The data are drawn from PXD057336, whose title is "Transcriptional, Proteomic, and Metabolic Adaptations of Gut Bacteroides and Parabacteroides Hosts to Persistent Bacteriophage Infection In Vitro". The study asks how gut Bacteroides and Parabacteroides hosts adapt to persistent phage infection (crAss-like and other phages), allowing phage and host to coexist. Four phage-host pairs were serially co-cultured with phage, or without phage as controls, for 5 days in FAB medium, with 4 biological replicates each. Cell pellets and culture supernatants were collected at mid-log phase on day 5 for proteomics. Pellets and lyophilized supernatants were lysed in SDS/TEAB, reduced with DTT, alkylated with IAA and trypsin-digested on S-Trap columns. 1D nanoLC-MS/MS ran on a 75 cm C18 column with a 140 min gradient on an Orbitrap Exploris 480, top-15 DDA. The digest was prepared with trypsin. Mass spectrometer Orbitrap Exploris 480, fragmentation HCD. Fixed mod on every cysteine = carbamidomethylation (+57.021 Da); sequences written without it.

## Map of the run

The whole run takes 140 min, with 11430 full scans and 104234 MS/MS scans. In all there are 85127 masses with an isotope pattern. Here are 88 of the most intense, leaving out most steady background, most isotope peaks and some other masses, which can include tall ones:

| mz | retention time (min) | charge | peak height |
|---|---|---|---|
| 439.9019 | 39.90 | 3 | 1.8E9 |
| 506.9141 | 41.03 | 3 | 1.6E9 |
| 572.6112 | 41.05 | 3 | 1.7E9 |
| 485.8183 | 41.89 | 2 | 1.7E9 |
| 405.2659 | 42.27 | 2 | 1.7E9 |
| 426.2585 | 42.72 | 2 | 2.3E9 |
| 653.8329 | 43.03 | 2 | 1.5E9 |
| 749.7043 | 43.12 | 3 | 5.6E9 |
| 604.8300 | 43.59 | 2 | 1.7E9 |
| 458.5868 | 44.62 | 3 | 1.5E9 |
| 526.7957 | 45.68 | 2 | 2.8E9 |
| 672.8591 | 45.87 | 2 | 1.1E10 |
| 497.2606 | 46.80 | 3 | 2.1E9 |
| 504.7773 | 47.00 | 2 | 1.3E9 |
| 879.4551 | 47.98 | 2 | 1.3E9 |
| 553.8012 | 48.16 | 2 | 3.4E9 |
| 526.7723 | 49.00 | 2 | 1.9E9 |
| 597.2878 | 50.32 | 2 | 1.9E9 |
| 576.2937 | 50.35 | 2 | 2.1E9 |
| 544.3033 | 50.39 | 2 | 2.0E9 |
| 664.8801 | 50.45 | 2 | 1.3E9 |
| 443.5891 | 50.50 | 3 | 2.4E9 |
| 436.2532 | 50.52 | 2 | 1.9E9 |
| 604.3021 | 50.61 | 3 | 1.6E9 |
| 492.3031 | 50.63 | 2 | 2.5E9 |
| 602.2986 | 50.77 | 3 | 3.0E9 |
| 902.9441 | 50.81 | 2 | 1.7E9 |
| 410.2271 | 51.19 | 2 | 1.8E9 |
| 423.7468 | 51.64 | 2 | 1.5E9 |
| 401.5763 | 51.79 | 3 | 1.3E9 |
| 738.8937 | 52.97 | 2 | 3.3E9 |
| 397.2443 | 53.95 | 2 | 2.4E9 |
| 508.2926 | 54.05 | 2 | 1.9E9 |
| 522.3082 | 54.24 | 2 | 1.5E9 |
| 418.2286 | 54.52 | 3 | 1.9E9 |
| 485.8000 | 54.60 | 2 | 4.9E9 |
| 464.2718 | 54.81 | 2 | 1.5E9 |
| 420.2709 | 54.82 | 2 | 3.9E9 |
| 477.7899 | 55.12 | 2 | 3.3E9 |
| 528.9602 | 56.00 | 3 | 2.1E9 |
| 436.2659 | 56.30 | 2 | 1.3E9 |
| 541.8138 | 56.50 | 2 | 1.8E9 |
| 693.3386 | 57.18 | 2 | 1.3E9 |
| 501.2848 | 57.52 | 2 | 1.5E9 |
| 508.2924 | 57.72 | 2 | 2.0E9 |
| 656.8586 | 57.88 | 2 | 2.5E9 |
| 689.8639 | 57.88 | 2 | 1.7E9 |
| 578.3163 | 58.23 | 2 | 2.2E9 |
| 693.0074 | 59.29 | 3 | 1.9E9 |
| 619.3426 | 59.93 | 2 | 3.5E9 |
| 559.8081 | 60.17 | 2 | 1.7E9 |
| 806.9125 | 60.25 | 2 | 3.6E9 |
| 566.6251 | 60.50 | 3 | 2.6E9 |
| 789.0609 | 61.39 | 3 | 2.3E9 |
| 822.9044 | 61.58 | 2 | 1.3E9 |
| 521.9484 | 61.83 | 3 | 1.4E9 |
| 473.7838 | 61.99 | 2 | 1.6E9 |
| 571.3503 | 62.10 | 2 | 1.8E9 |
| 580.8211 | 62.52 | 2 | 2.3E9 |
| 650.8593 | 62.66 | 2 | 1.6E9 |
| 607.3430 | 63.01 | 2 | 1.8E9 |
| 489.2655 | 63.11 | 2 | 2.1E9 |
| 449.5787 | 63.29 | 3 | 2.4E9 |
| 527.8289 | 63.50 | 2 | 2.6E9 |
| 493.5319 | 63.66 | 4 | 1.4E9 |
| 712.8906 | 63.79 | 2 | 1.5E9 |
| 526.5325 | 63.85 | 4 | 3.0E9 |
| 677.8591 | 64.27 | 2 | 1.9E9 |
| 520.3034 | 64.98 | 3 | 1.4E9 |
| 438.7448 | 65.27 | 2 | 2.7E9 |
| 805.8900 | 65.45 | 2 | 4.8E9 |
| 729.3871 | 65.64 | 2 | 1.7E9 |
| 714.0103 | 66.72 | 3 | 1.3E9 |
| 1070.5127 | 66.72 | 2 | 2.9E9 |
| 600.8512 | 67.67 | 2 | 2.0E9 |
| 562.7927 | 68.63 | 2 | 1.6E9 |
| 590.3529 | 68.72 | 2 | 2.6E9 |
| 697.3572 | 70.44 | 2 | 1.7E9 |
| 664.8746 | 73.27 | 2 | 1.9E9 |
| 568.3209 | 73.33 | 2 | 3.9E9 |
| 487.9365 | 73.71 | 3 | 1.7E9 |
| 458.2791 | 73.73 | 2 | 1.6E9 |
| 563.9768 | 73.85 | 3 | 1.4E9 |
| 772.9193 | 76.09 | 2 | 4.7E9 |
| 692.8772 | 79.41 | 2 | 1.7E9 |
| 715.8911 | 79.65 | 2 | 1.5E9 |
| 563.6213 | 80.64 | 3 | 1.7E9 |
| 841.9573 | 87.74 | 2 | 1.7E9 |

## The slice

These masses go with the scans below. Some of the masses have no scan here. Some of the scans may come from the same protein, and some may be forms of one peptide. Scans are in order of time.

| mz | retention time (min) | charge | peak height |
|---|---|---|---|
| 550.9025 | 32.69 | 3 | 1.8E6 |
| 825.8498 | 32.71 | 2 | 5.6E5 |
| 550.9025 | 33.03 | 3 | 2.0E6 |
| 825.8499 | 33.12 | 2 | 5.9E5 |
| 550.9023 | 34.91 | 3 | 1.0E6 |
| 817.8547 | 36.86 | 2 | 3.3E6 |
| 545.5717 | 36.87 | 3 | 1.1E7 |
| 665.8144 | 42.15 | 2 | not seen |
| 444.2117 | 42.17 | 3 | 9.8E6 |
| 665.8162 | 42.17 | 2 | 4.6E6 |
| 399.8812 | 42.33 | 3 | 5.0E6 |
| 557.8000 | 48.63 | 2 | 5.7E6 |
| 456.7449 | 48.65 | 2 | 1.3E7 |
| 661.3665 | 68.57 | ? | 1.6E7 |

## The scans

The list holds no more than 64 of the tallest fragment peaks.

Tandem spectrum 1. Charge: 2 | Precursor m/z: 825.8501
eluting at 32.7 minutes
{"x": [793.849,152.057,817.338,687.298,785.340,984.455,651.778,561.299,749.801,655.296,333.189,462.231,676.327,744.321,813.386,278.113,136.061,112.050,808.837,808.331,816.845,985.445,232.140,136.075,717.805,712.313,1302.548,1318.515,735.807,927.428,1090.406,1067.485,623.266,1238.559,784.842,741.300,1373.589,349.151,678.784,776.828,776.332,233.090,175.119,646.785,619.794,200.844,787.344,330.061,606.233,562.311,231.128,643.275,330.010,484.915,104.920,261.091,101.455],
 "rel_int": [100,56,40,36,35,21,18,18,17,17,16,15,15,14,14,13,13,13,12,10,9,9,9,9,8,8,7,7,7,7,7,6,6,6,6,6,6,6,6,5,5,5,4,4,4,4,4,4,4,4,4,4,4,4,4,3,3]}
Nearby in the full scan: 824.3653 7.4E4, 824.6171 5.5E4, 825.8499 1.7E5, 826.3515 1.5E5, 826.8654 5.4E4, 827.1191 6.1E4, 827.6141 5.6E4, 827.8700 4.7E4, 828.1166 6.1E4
Peptide candidates:
1. YNAGNM[Oxidation]GNHDVETGR, firm
Source protein: Bifunctional metallophosphatase/5'-nucleotidase (DWZ95_10530, A0A415N9E5, Bacteroides intestinalis)
Labelled peaks:
136.075,imm(Y)
175.119,y1
232.140,y2
261.091,b2-NH3
278.113,b2
333.189,y3
349.151,b3
462.231,y4
561.299,y5
623.266,y11 2+
651.778,y12 2+
655.296,y13-CH4SO 2+
676.327,y6
678.784,y13-NH3 2+
687.298,y13 2+
735.807,y14-NH3 2+
744.321,y14 2+
793.849,parent-CH4SO 2+
813.386,y7
816.845,parent-H2O 2+
817.338,parent-NH3 2+
927.428,y8
984.455,y9
1067.485,y10-CH4SO
1090.406,b10
1238.559,y12-CH4SO
1302.548,y12
1318.515,b12
1373.589,y13

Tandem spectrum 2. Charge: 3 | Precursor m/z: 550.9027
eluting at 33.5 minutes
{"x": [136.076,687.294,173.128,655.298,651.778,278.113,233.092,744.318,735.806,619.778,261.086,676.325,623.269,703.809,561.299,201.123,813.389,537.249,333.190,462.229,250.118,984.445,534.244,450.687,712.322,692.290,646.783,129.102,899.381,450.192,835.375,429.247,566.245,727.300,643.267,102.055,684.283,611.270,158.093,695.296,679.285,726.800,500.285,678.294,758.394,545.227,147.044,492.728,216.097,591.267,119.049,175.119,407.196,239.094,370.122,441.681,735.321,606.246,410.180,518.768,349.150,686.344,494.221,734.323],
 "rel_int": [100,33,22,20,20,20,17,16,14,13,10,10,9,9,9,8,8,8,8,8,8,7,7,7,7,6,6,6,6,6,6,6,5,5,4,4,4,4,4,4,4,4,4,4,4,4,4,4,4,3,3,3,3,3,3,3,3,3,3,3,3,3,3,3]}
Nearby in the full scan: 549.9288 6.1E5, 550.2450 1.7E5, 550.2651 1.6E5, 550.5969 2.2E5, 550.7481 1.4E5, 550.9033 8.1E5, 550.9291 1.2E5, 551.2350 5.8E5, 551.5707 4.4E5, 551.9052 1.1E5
Same neutral mass as scan 1, in a different charge state. Recurring here: scan 1's y5, y6, y7, y9, y11 2+, y12 2+, y13 2+ and y14 2+.
Peptide candidates:
1. YNAGNM[Oxidation]GNHDVETGR, firm
Source protein: Bifunctional metallophosphatase/5'-nucleotidase (DWZ95_10530, A0A415N9E5, Bacteroides intestinalis)
Labelled peaks:
102.055,imm(E)
136.076,imm(Y)
158.093,y1-NH3
175.119,y1
250.118,a2
261.086,b2-NH3
278.113,b2
333.190,y3
349.150,b3
407.196,y7 2+
462.229,y4
492.728,y9 2+
534.244,y10-CH4SO 2+
545.227,parent-NH3 3+
561.299,y5
566.245,y10 2+
591.267,y11-CH4SO 2+
619.778,y12-CH4SO 2+
623.269,y11 2+
643.267,y12-NH3 2+
651.778,y12 2+
655.298,y13-CH4SO 2+
676.325,y6
678.294,y13-H2O 2+
687.294,y13 2+
712.322,y14-CH4SO 2+
735.321,y14-H2O 2+
735.806,y14-NH3 2+
744.318,y14 2+
813.389,y7
984.445,y9

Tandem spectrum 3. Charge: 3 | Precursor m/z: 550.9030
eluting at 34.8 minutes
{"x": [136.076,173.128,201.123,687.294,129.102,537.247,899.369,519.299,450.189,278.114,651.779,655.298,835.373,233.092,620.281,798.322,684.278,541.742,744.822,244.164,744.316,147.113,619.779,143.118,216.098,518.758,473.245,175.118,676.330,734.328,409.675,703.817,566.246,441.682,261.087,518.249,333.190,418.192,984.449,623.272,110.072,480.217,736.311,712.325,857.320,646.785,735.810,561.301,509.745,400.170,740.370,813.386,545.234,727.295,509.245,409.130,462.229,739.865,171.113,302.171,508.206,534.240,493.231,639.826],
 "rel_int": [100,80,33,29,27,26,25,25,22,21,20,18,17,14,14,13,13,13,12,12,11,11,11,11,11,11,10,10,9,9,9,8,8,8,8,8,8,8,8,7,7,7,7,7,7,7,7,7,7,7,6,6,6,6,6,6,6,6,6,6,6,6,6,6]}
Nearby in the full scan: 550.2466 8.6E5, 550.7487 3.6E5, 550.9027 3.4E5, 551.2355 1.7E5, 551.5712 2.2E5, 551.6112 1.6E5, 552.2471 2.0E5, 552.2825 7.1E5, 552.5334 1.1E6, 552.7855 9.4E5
The same precursor as scan 2. Shared peaks include scan 2's y6, y7, y9, y10 2+, y11 2+, y12 2+, y13 2+ and y14 2+.
Peptide candidates:
1. YNAGNM[Oxidation]GNHDVETGR, firm
Source protein: Bifunctional metallophosphatase/5'-nucleotidase (DWZ95_10530, A0A415N9E5, Bacteroides intestinalis)
Labelled peaks:
110.072,imm(H)
136.076,imm(Y)
175.118,y1
261.087,b2-NH3
278.114,b2
333.190,y3
462.229,y4
545.234,parent-NH3 3+
561.301,y5
566.246,y10 2+
619.779,y12-CH4SO 2+
620.281,y12-CH4SO 2+ 13C
623.272,y11 2+
651.779,y12 2+
655.298,y13-CH4SO 2+
676.330,y6
687.294,y13 2+
712.325,y14-CH4SO 2+
735.810,y14-NH3 2+
736.311,y14-NH3 2+ 13C
744.316,y14 2+
744.822,y14 2+ 13C
813.386,y7
984.449,y9
Probably mixed in: SITNM[Oxidation]GGTM[Oxidation]R (2+), giving b2 201.123, b3 302.171, y5 537.247, y6 684.278, y7 798.322, y8 899.369

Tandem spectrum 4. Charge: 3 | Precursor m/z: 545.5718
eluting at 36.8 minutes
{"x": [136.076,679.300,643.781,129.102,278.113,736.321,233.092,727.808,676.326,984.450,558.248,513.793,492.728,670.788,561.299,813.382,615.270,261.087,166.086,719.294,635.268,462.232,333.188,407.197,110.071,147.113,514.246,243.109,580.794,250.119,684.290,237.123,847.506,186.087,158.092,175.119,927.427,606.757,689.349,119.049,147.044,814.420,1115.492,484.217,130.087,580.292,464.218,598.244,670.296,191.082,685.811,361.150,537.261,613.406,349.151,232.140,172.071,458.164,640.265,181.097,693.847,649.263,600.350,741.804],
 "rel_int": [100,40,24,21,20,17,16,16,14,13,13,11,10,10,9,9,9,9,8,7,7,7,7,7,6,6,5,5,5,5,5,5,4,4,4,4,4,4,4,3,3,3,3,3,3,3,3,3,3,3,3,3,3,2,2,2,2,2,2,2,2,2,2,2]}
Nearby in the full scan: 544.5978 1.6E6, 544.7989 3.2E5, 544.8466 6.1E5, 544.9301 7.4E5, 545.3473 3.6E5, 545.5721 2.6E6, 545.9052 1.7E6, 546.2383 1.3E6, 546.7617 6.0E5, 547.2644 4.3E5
Against scan 1, this peptide measures about 15.99 Da lighter. Shared peaks include that scan's y2, y3, y4, y5, y6, y7, y8 and y9. Moved by the same mass, divided by the ion's charge: scan 1's y11 2+ to 615.270, y12 2+ to 643.781, y13 2+ to 679.300, y14 2+ to 736.321.
Peptide candidates:
1. YNAGNMGNHDVETGR, firm
Source protein: Bifunctional metallophosphatase/5'-nucleotidase (DWZ95_10530, A0A415N9E5, Bacteroides intestinalis)
Labelled peaks:
110.071,imm(H)
136.076,imm(Y)
158.092,y1-NH3
172.071,int. GN
175.119,y1
186.087,int. NA
232.140,y2
243.109,int. NAG
250.119,a2
261.087,b2-NH3
278.113,b2
333.188,y3
349.151,b3
407.197,y7 2+
462.232,y4
464.218,y8 2+
484.217,y9-NH3 2+
492.728,y9 2+
558.248,y10 2+
561.299,y5
606.757,y11-NH3 2+
615.270,y11 2+
635.268,y12-NH3 2+
643.781,y12 2+
670.296,y13-H2O 2+
670.788,y13-NH3 2+
676.326,y6
679.300,y13 2+
727.808,y14-NH3 2+
736.321,y14 2+
813.382,y7
927.427,y8
984.450,y9
1115.492,y10

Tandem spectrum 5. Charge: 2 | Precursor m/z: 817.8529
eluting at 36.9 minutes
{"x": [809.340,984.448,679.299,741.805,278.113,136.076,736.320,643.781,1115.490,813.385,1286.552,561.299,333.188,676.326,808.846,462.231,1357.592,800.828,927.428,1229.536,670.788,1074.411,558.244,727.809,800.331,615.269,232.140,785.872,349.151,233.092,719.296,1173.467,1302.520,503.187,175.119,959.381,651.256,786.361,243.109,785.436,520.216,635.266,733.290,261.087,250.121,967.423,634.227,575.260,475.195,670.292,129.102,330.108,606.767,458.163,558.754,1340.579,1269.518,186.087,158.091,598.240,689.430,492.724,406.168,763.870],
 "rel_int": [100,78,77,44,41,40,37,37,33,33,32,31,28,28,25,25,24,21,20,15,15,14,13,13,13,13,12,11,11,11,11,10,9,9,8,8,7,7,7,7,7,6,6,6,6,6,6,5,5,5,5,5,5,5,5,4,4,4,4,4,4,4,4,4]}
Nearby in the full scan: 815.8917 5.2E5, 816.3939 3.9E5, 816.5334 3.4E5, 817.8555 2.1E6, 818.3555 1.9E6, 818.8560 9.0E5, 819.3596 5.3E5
Same neutral mass as scan 4, at another charge and at about the same time. Recurring here: scan 4's y9, y9 2+, y10, y10 2+, y11 2+, y12 2+, y13 2+ and y14 2+.
Peptide candidates:
1. YNAGNMGNHDVETGR, firm
Source protein: Bifunctional metallophosphatase/5'-nucleotidase (DWZ95_10530, A0A415N9E5, Bacteroides intestinalis)
Labelled peaks:
136.076,imm(Y)
158.091,y1-NH3
175.119,y1
186.087,int. NA
232.140,y2
243.109,int. NAG
250.121,a2
261.087,b2-NH3
278.113,b2
333.188,y3
349.151,b3
406.168,b4
462.231,y4
492.724,y9 2+
503.187,b5-NH3
520.216,b5
558.244,y10 2+
561.299,y5
615.269,y11 2+
634.227,b6-NH3
635.266,y12-NH3 2+
643.781,y12 2+
651.256,b6
670.292,y13-H2O 2+
670.788,y13-NH3 2+
676.326,y6
679.299,y13 2+
727.809,y14-NH3 2+
736.320,y14 2+
808.846,parent-H2O 2+
809.340,parent-NH3 2+
813.385,y7
927.428,y8
959.381,b9
967.423,y9-NH3
984.448,y9
1074.411,b10
1115.490,y10
1173.467,b11
1229.536,y11
1269.518,y12-NH3
1286.552,y12
1302.520,b12
1357.592,y13

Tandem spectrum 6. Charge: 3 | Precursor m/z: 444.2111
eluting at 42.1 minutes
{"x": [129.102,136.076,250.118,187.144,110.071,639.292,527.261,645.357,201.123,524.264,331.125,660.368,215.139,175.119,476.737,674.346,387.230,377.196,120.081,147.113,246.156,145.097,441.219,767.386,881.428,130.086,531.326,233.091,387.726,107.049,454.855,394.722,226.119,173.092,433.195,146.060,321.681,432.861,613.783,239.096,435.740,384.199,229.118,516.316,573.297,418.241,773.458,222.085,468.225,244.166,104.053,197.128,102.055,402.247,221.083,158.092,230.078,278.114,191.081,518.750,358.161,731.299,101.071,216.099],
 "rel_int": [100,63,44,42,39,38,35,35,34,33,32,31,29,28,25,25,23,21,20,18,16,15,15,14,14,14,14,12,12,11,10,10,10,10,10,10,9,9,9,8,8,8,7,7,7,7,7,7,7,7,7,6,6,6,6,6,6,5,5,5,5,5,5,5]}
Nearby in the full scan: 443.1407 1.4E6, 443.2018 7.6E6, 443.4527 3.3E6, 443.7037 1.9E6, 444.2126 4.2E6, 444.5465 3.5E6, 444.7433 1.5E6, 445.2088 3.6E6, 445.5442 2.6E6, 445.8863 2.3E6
Peptide candidates:
1. NYTANKDFMAR, firm
Source protein: Bifunctional metallophosphatase/5'-nucleotidase (DWZ95_10530, A0A415N9E5, Bacteroides intestinalis)
Labelled peaks:
104.053,imm(M)
120.081,imm(F)
136.076,imm(Y)
158.092,y1-NH3
175.119,y1
246.156,y2
250.118,a2
278.114,b2
377.196,y3
384.199,y6 2+
441.219,y7 2+
468.225,y8-NH3 2+
476.737,y8 2+
518.750,y9-NH3 2+
524.264,y4
527.261,y9 2+
639.292,y5
767.386,y6
881.428,y7

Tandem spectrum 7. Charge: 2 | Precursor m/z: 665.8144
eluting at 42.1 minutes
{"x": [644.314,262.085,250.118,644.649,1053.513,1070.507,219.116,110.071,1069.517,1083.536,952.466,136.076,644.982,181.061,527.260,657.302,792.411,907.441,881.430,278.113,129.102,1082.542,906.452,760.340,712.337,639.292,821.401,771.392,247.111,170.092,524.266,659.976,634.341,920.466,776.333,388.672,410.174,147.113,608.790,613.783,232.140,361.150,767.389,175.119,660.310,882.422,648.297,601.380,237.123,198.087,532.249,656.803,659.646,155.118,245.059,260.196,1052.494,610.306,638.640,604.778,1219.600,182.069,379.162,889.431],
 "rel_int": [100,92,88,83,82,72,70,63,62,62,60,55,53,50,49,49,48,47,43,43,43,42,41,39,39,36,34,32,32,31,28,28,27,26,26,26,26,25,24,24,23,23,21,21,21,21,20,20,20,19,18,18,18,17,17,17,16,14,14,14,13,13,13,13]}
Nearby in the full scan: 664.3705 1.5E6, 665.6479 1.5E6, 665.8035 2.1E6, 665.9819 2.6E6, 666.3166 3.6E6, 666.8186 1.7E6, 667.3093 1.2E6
The same neutral mass as scan 6, in a different charge state and at about the same time. Recurring here: that scan's b2, y1, y4, y5, y6, y7 and y9 2+.
Peptide candidates:
1. NYTANKDFMAR, firm
Source protein: Bifunctional metallophosphatase/5'-nucleotidase (DWZ95_10530, A0A415N9E5, Bacteroides intestinalis)
Labelled peaks:
136.076,imm(Y)
175.119,y1
250.118,a2
278.113,b2
361.150,b3-H2O
379.162,b3
524.266,y4
527.260,y9 2+
608.790,y10 2+
639.292,y5
656.803,parent-H2O 2+
657.302,parent-NH3 2+
767.389,y6
881.430,y7
952.466,y8
1053.513,y9
Probably mixed in: NM[Oxidation]YNGTSGTELK (2+), giving y1 147.113, y2 260.196, b2 262.085, y6 634.341, y8 792.411, y9 906.452, y10 1069.517

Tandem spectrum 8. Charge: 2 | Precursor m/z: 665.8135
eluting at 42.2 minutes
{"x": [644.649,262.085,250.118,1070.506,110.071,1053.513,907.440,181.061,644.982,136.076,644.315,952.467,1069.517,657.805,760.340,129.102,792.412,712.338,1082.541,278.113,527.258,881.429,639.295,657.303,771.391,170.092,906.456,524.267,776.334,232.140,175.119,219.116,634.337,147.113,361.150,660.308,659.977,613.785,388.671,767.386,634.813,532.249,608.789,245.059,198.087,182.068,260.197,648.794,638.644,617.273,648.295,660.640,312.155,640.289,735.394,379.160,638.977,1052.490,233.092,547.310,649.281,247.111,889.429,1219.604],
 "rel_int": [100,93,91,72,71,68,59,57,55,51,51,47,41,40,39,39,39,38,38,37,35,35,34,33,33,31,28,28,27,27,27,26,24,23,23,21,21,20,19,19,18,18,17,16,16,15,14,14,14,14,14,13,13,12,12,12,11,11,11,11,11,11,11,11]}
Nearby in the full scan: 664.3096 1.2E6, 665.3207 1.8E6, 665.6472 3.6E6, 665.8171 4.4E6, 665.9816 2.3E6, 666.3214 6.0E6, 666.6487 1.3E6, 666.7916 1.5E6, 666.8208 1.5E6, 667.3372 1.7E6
Same neutral mass as scan 6, in a different charge state and at about the same time. The peaks in common include that scan's b2, y1, y4, y5, y6, y7 and y9 2+.
Peptide candidates:
1. NYTANKDFMAR, firm
Source protein: Bifunctional metallophosphatase/5'-nucleotidase (DWZ95_10530, A0A415N9E5, Bacteroides intestinalis)
Labelled peaks:
136.076,imm(Y)
175.119,y1
250.118,a2
278.113,b2
361.150,b3-H2O
379.160,b3
524.267,y4
527.258,y9 2+
608.789,y10 2+
639.295,y5
657.303,parent-NH3 2+
657.805,parent-NH3 2+ 13C
767.386,y6
881.429,y7
952.467,y8
1053.513,y9
Probably mixed in: NM[Oxidation]YNGTSGTELK (2+), giving y1 147.113, y2 260.197, b2 262.085, y5 547.310, y6 634.337, y8 792.412, y9 906.456, y10 1069.517

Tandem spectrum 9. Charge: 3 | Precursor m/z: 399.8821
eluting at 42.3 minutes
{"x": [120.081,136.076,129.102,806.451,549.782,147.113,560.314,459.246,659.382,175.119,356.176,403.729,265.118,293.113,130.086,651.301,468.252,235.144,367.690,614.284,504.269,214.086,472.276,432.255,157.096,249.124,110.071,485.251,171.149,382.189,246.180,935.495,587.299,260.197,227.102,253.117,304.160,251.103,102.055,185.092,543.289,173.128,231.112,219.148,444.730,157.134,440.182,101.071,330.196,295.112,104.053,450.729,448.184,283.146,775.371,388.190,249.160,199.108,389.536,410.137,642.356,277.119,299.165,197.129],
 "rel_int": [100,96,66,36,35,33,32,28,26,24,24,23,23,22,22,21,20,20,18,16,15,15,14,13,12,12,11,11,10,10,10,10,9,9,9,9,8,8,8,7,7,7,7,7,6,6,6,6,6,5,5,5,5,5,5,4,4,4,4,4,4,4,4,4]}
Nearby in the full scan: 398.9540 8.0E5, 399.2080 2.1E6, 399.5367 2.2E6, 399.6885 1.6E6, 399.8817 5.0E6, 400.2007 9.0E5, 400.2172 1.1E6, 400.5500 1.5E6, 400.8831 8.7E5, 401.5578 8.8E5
Peptide candidates:
1. VYEFVQKER, firm
Source protein: Bifunctional metallophosphatase/5'-nucleotidase (DWZ95_10530, A0A415N9E5, Bacteroides intestinalis)
Labelled peaks:
101.071,imm(Q)
102.055,imm(E)
120.081,imm(F)
136.076,imm(Y)
175.119,y1
235.144,a2
249.124,int. EF-CO
265.118,int. YE-CO
277.119,int. EF
293.113,int. YE
304.160,y2
330.196,y5 2+
403.729,y6 2+
432.255,y3
440.182,int. YEF
459.246,y7-H2O 2+
468.252,y7 2+
543.289,y4-NH3
549.782,y8 2+
560.314,y4
642.356,y5-NH3
659.382,y5
806.451,y6
935.495,y7

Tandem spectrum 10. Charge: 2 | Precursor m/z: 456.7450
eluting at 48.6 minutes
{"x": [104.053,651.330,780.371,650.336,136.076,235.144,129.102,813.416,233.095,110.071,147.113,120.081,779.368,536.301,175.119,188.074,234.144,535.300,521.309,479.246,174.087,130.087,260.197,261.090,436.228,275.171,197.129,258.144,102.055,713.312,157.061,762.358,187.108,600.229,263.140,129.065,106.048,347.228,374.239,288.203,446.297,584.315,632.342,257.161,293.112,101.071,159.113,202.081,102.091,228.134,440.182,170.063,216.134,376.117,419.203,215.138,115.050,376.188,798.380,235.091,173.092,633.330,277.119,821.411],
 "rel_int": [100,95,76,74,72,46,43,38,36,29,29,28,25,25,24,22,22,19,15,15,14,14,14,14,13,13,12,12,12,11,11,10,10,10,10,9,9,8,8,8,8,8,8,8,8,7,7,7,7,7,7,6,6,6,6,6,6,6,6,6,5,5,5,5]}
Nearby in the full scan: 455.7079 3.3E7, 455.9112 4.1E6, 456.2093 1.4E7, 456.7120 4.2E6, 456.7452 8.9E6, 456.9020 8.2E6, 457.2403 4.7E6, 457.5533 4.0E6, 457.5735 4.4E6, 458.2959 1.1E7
Against scan 9, this peptide measures about 285.15 Da lighter. Shifted by that mass: that scan's y4 to 275.171 (y2 here), y5 to 374.239 (y3 here), y6 to 521.309 (y4 here).
Peptide candidates:
1. VYEFVQK, firm
Source protein: Bifunctional metallophosphatase/5'-nucleotidase (DWZ95_10530, A0A415N9E5, Bacteroides intestinalis)
Labelled peaks:
101.071,imm(Q)
102.055,imm(E)
120.081,imm(F)
129.102,y1-H2O
130.087,y1-NH3
136.076,imm(Y)
147.113,y1
235.144,a2
257.161,y2-H2O
258.144,y2-NH3
263.140,b2
275.171,y2
374.239,y3
376.188,int. EFV
440.182,int. YEF
521.309,y4
632.342,y5-H2O
633.330,y5-NH3
813.416,y6
Probably mixed in: MEDVNFR (2+), giving y1 175.119, b2 261.090, b3 376.117, y3 436.228, y4 535.300, y6 779.368

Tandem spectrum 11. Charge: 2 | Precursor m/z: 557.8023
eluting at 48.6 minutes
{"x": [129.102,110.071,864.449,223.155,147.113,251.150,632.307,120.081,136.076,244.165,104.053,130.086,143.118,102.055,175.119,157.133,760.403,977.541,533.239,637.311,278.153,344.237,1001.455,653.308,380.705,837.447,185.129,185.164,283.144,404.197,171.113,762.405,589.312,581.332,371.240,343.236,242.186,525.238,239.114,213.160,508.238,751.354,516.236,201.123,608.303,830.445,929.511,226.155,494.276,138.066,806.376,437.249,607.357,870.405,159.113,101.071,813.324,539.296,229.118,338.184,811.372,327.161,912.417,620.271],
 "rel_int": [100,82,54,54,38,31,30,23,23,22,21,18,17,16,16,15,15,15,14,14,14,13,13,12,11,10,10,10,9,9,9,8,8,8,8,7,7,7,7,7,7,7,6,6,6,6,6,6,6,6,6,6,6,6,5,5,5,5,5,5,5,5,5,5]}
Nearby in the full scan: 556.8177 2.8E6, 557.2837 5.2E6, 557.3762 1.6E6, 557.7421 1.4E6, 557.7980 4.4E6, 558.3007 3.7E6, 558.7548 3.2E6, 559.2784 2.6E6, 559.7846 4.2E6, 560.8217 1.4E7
Peptide candidates:
1. HISGVLTEMK, firm
Source protein: Bifunctional metallophosphatase/5'-nucleotidase (DWZ95_10530, A0A415N9E5, Bacteroides intestinalis)
Labelled peaks:
102.055,imm(E)
104.053,imm(M)
110.071,imm(H)
129.102,y1-H2O
130.086,y1-NH3
147.113,y1
185.164,int. VL-CO
201.123,int. IS
213.160,int. VL
223.155,a2
251.150,b2
278.153,y2
338.184,b3
494.276,b5
607.357,b6
837.447,b8
864.449,y8
977.541,y9

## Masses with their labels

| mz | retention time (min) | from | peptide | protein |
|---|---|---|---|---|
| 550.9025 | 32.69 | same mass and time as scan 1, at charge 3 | YNAGNM[Oxidation]GNHDVETGR | Bifunctional metallophosphatase/5'-nucleotidase (A0A415N9E5) |
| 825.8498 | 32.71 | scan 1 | YNAGNM[Oxidation]GNHDVETGR | Bifunctional metallophosphatase/5'-nucleotidase (A0A415N9E5) |
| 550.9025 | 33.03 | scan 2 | YNAGNM[Oxidation]GNHDVETGR | Bifunctional metallophosphatase/5'-nucleotidase (A0A415N9E5) |
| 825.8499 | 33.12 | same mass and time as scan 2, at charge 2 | YNAGNM[Oxidation]GNHDVETGR | Bifunctional metallophosphatase/5'-nucleotidase (A0A415N9E5) |
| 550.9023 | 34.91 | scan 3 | YNAGNM[Oxidation]GNHDVETGR | Bifunctional metallophosphatase/5'-nucleotidase (A0A415N9E5) |
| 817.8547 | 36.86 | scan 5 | YNAGNMGNHDVETGR | Bifunctional metallophosphatase/5'-nucleotidase (A0A415N9E5) |
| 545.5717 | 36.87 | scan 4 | YNAGNMGNHDVETGR | Bifunctional metallophosphatase/5'-nucleotidase (A0A415N9E5) |
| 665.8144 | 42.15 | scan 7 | NYTANKDFMAR | Bifunctional metallophosphatase/5'-nucleotidase (A0A415N9E5) |
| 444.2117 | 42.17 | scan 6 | NYTANKDFMAR | Bifunctional metallophosphatase/5'-nucleotidase (A0A415N9E5) |
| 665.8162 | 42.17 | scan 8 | NYTANKDFMAR | Bifunctional metallophosphatase/5'-nucleotidase (A0A415N9E5) |
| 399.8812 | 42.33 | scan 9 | VYEFVQKER | Bifunctional metallophosphatase/5'-nucleotidase (A0A415N9E5) |
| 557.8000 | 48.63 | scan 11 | HISGVLTEMK | Bifunctional metallophosphatase/5'-nucleotidase (A0A415N9E5) |
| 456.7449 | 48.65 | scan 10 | VYEFVQK | Bifunctional metallophosphatase/5'-nucleotidase (A0A415N9E5) |
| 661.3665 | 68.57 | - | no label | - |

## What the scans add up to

- Scans 1, 2, 3, 4, 5, 6, 7, 8, 9, 10 and 11: 5 peptides of Bifunctional metallophosphatase/5'-nucleotidase (DWZ95_10530, A0A415N9E5, Bacteroides intestinalis). These scans cover residues 57-65, 110-124 and 299-319 of its 581 residues.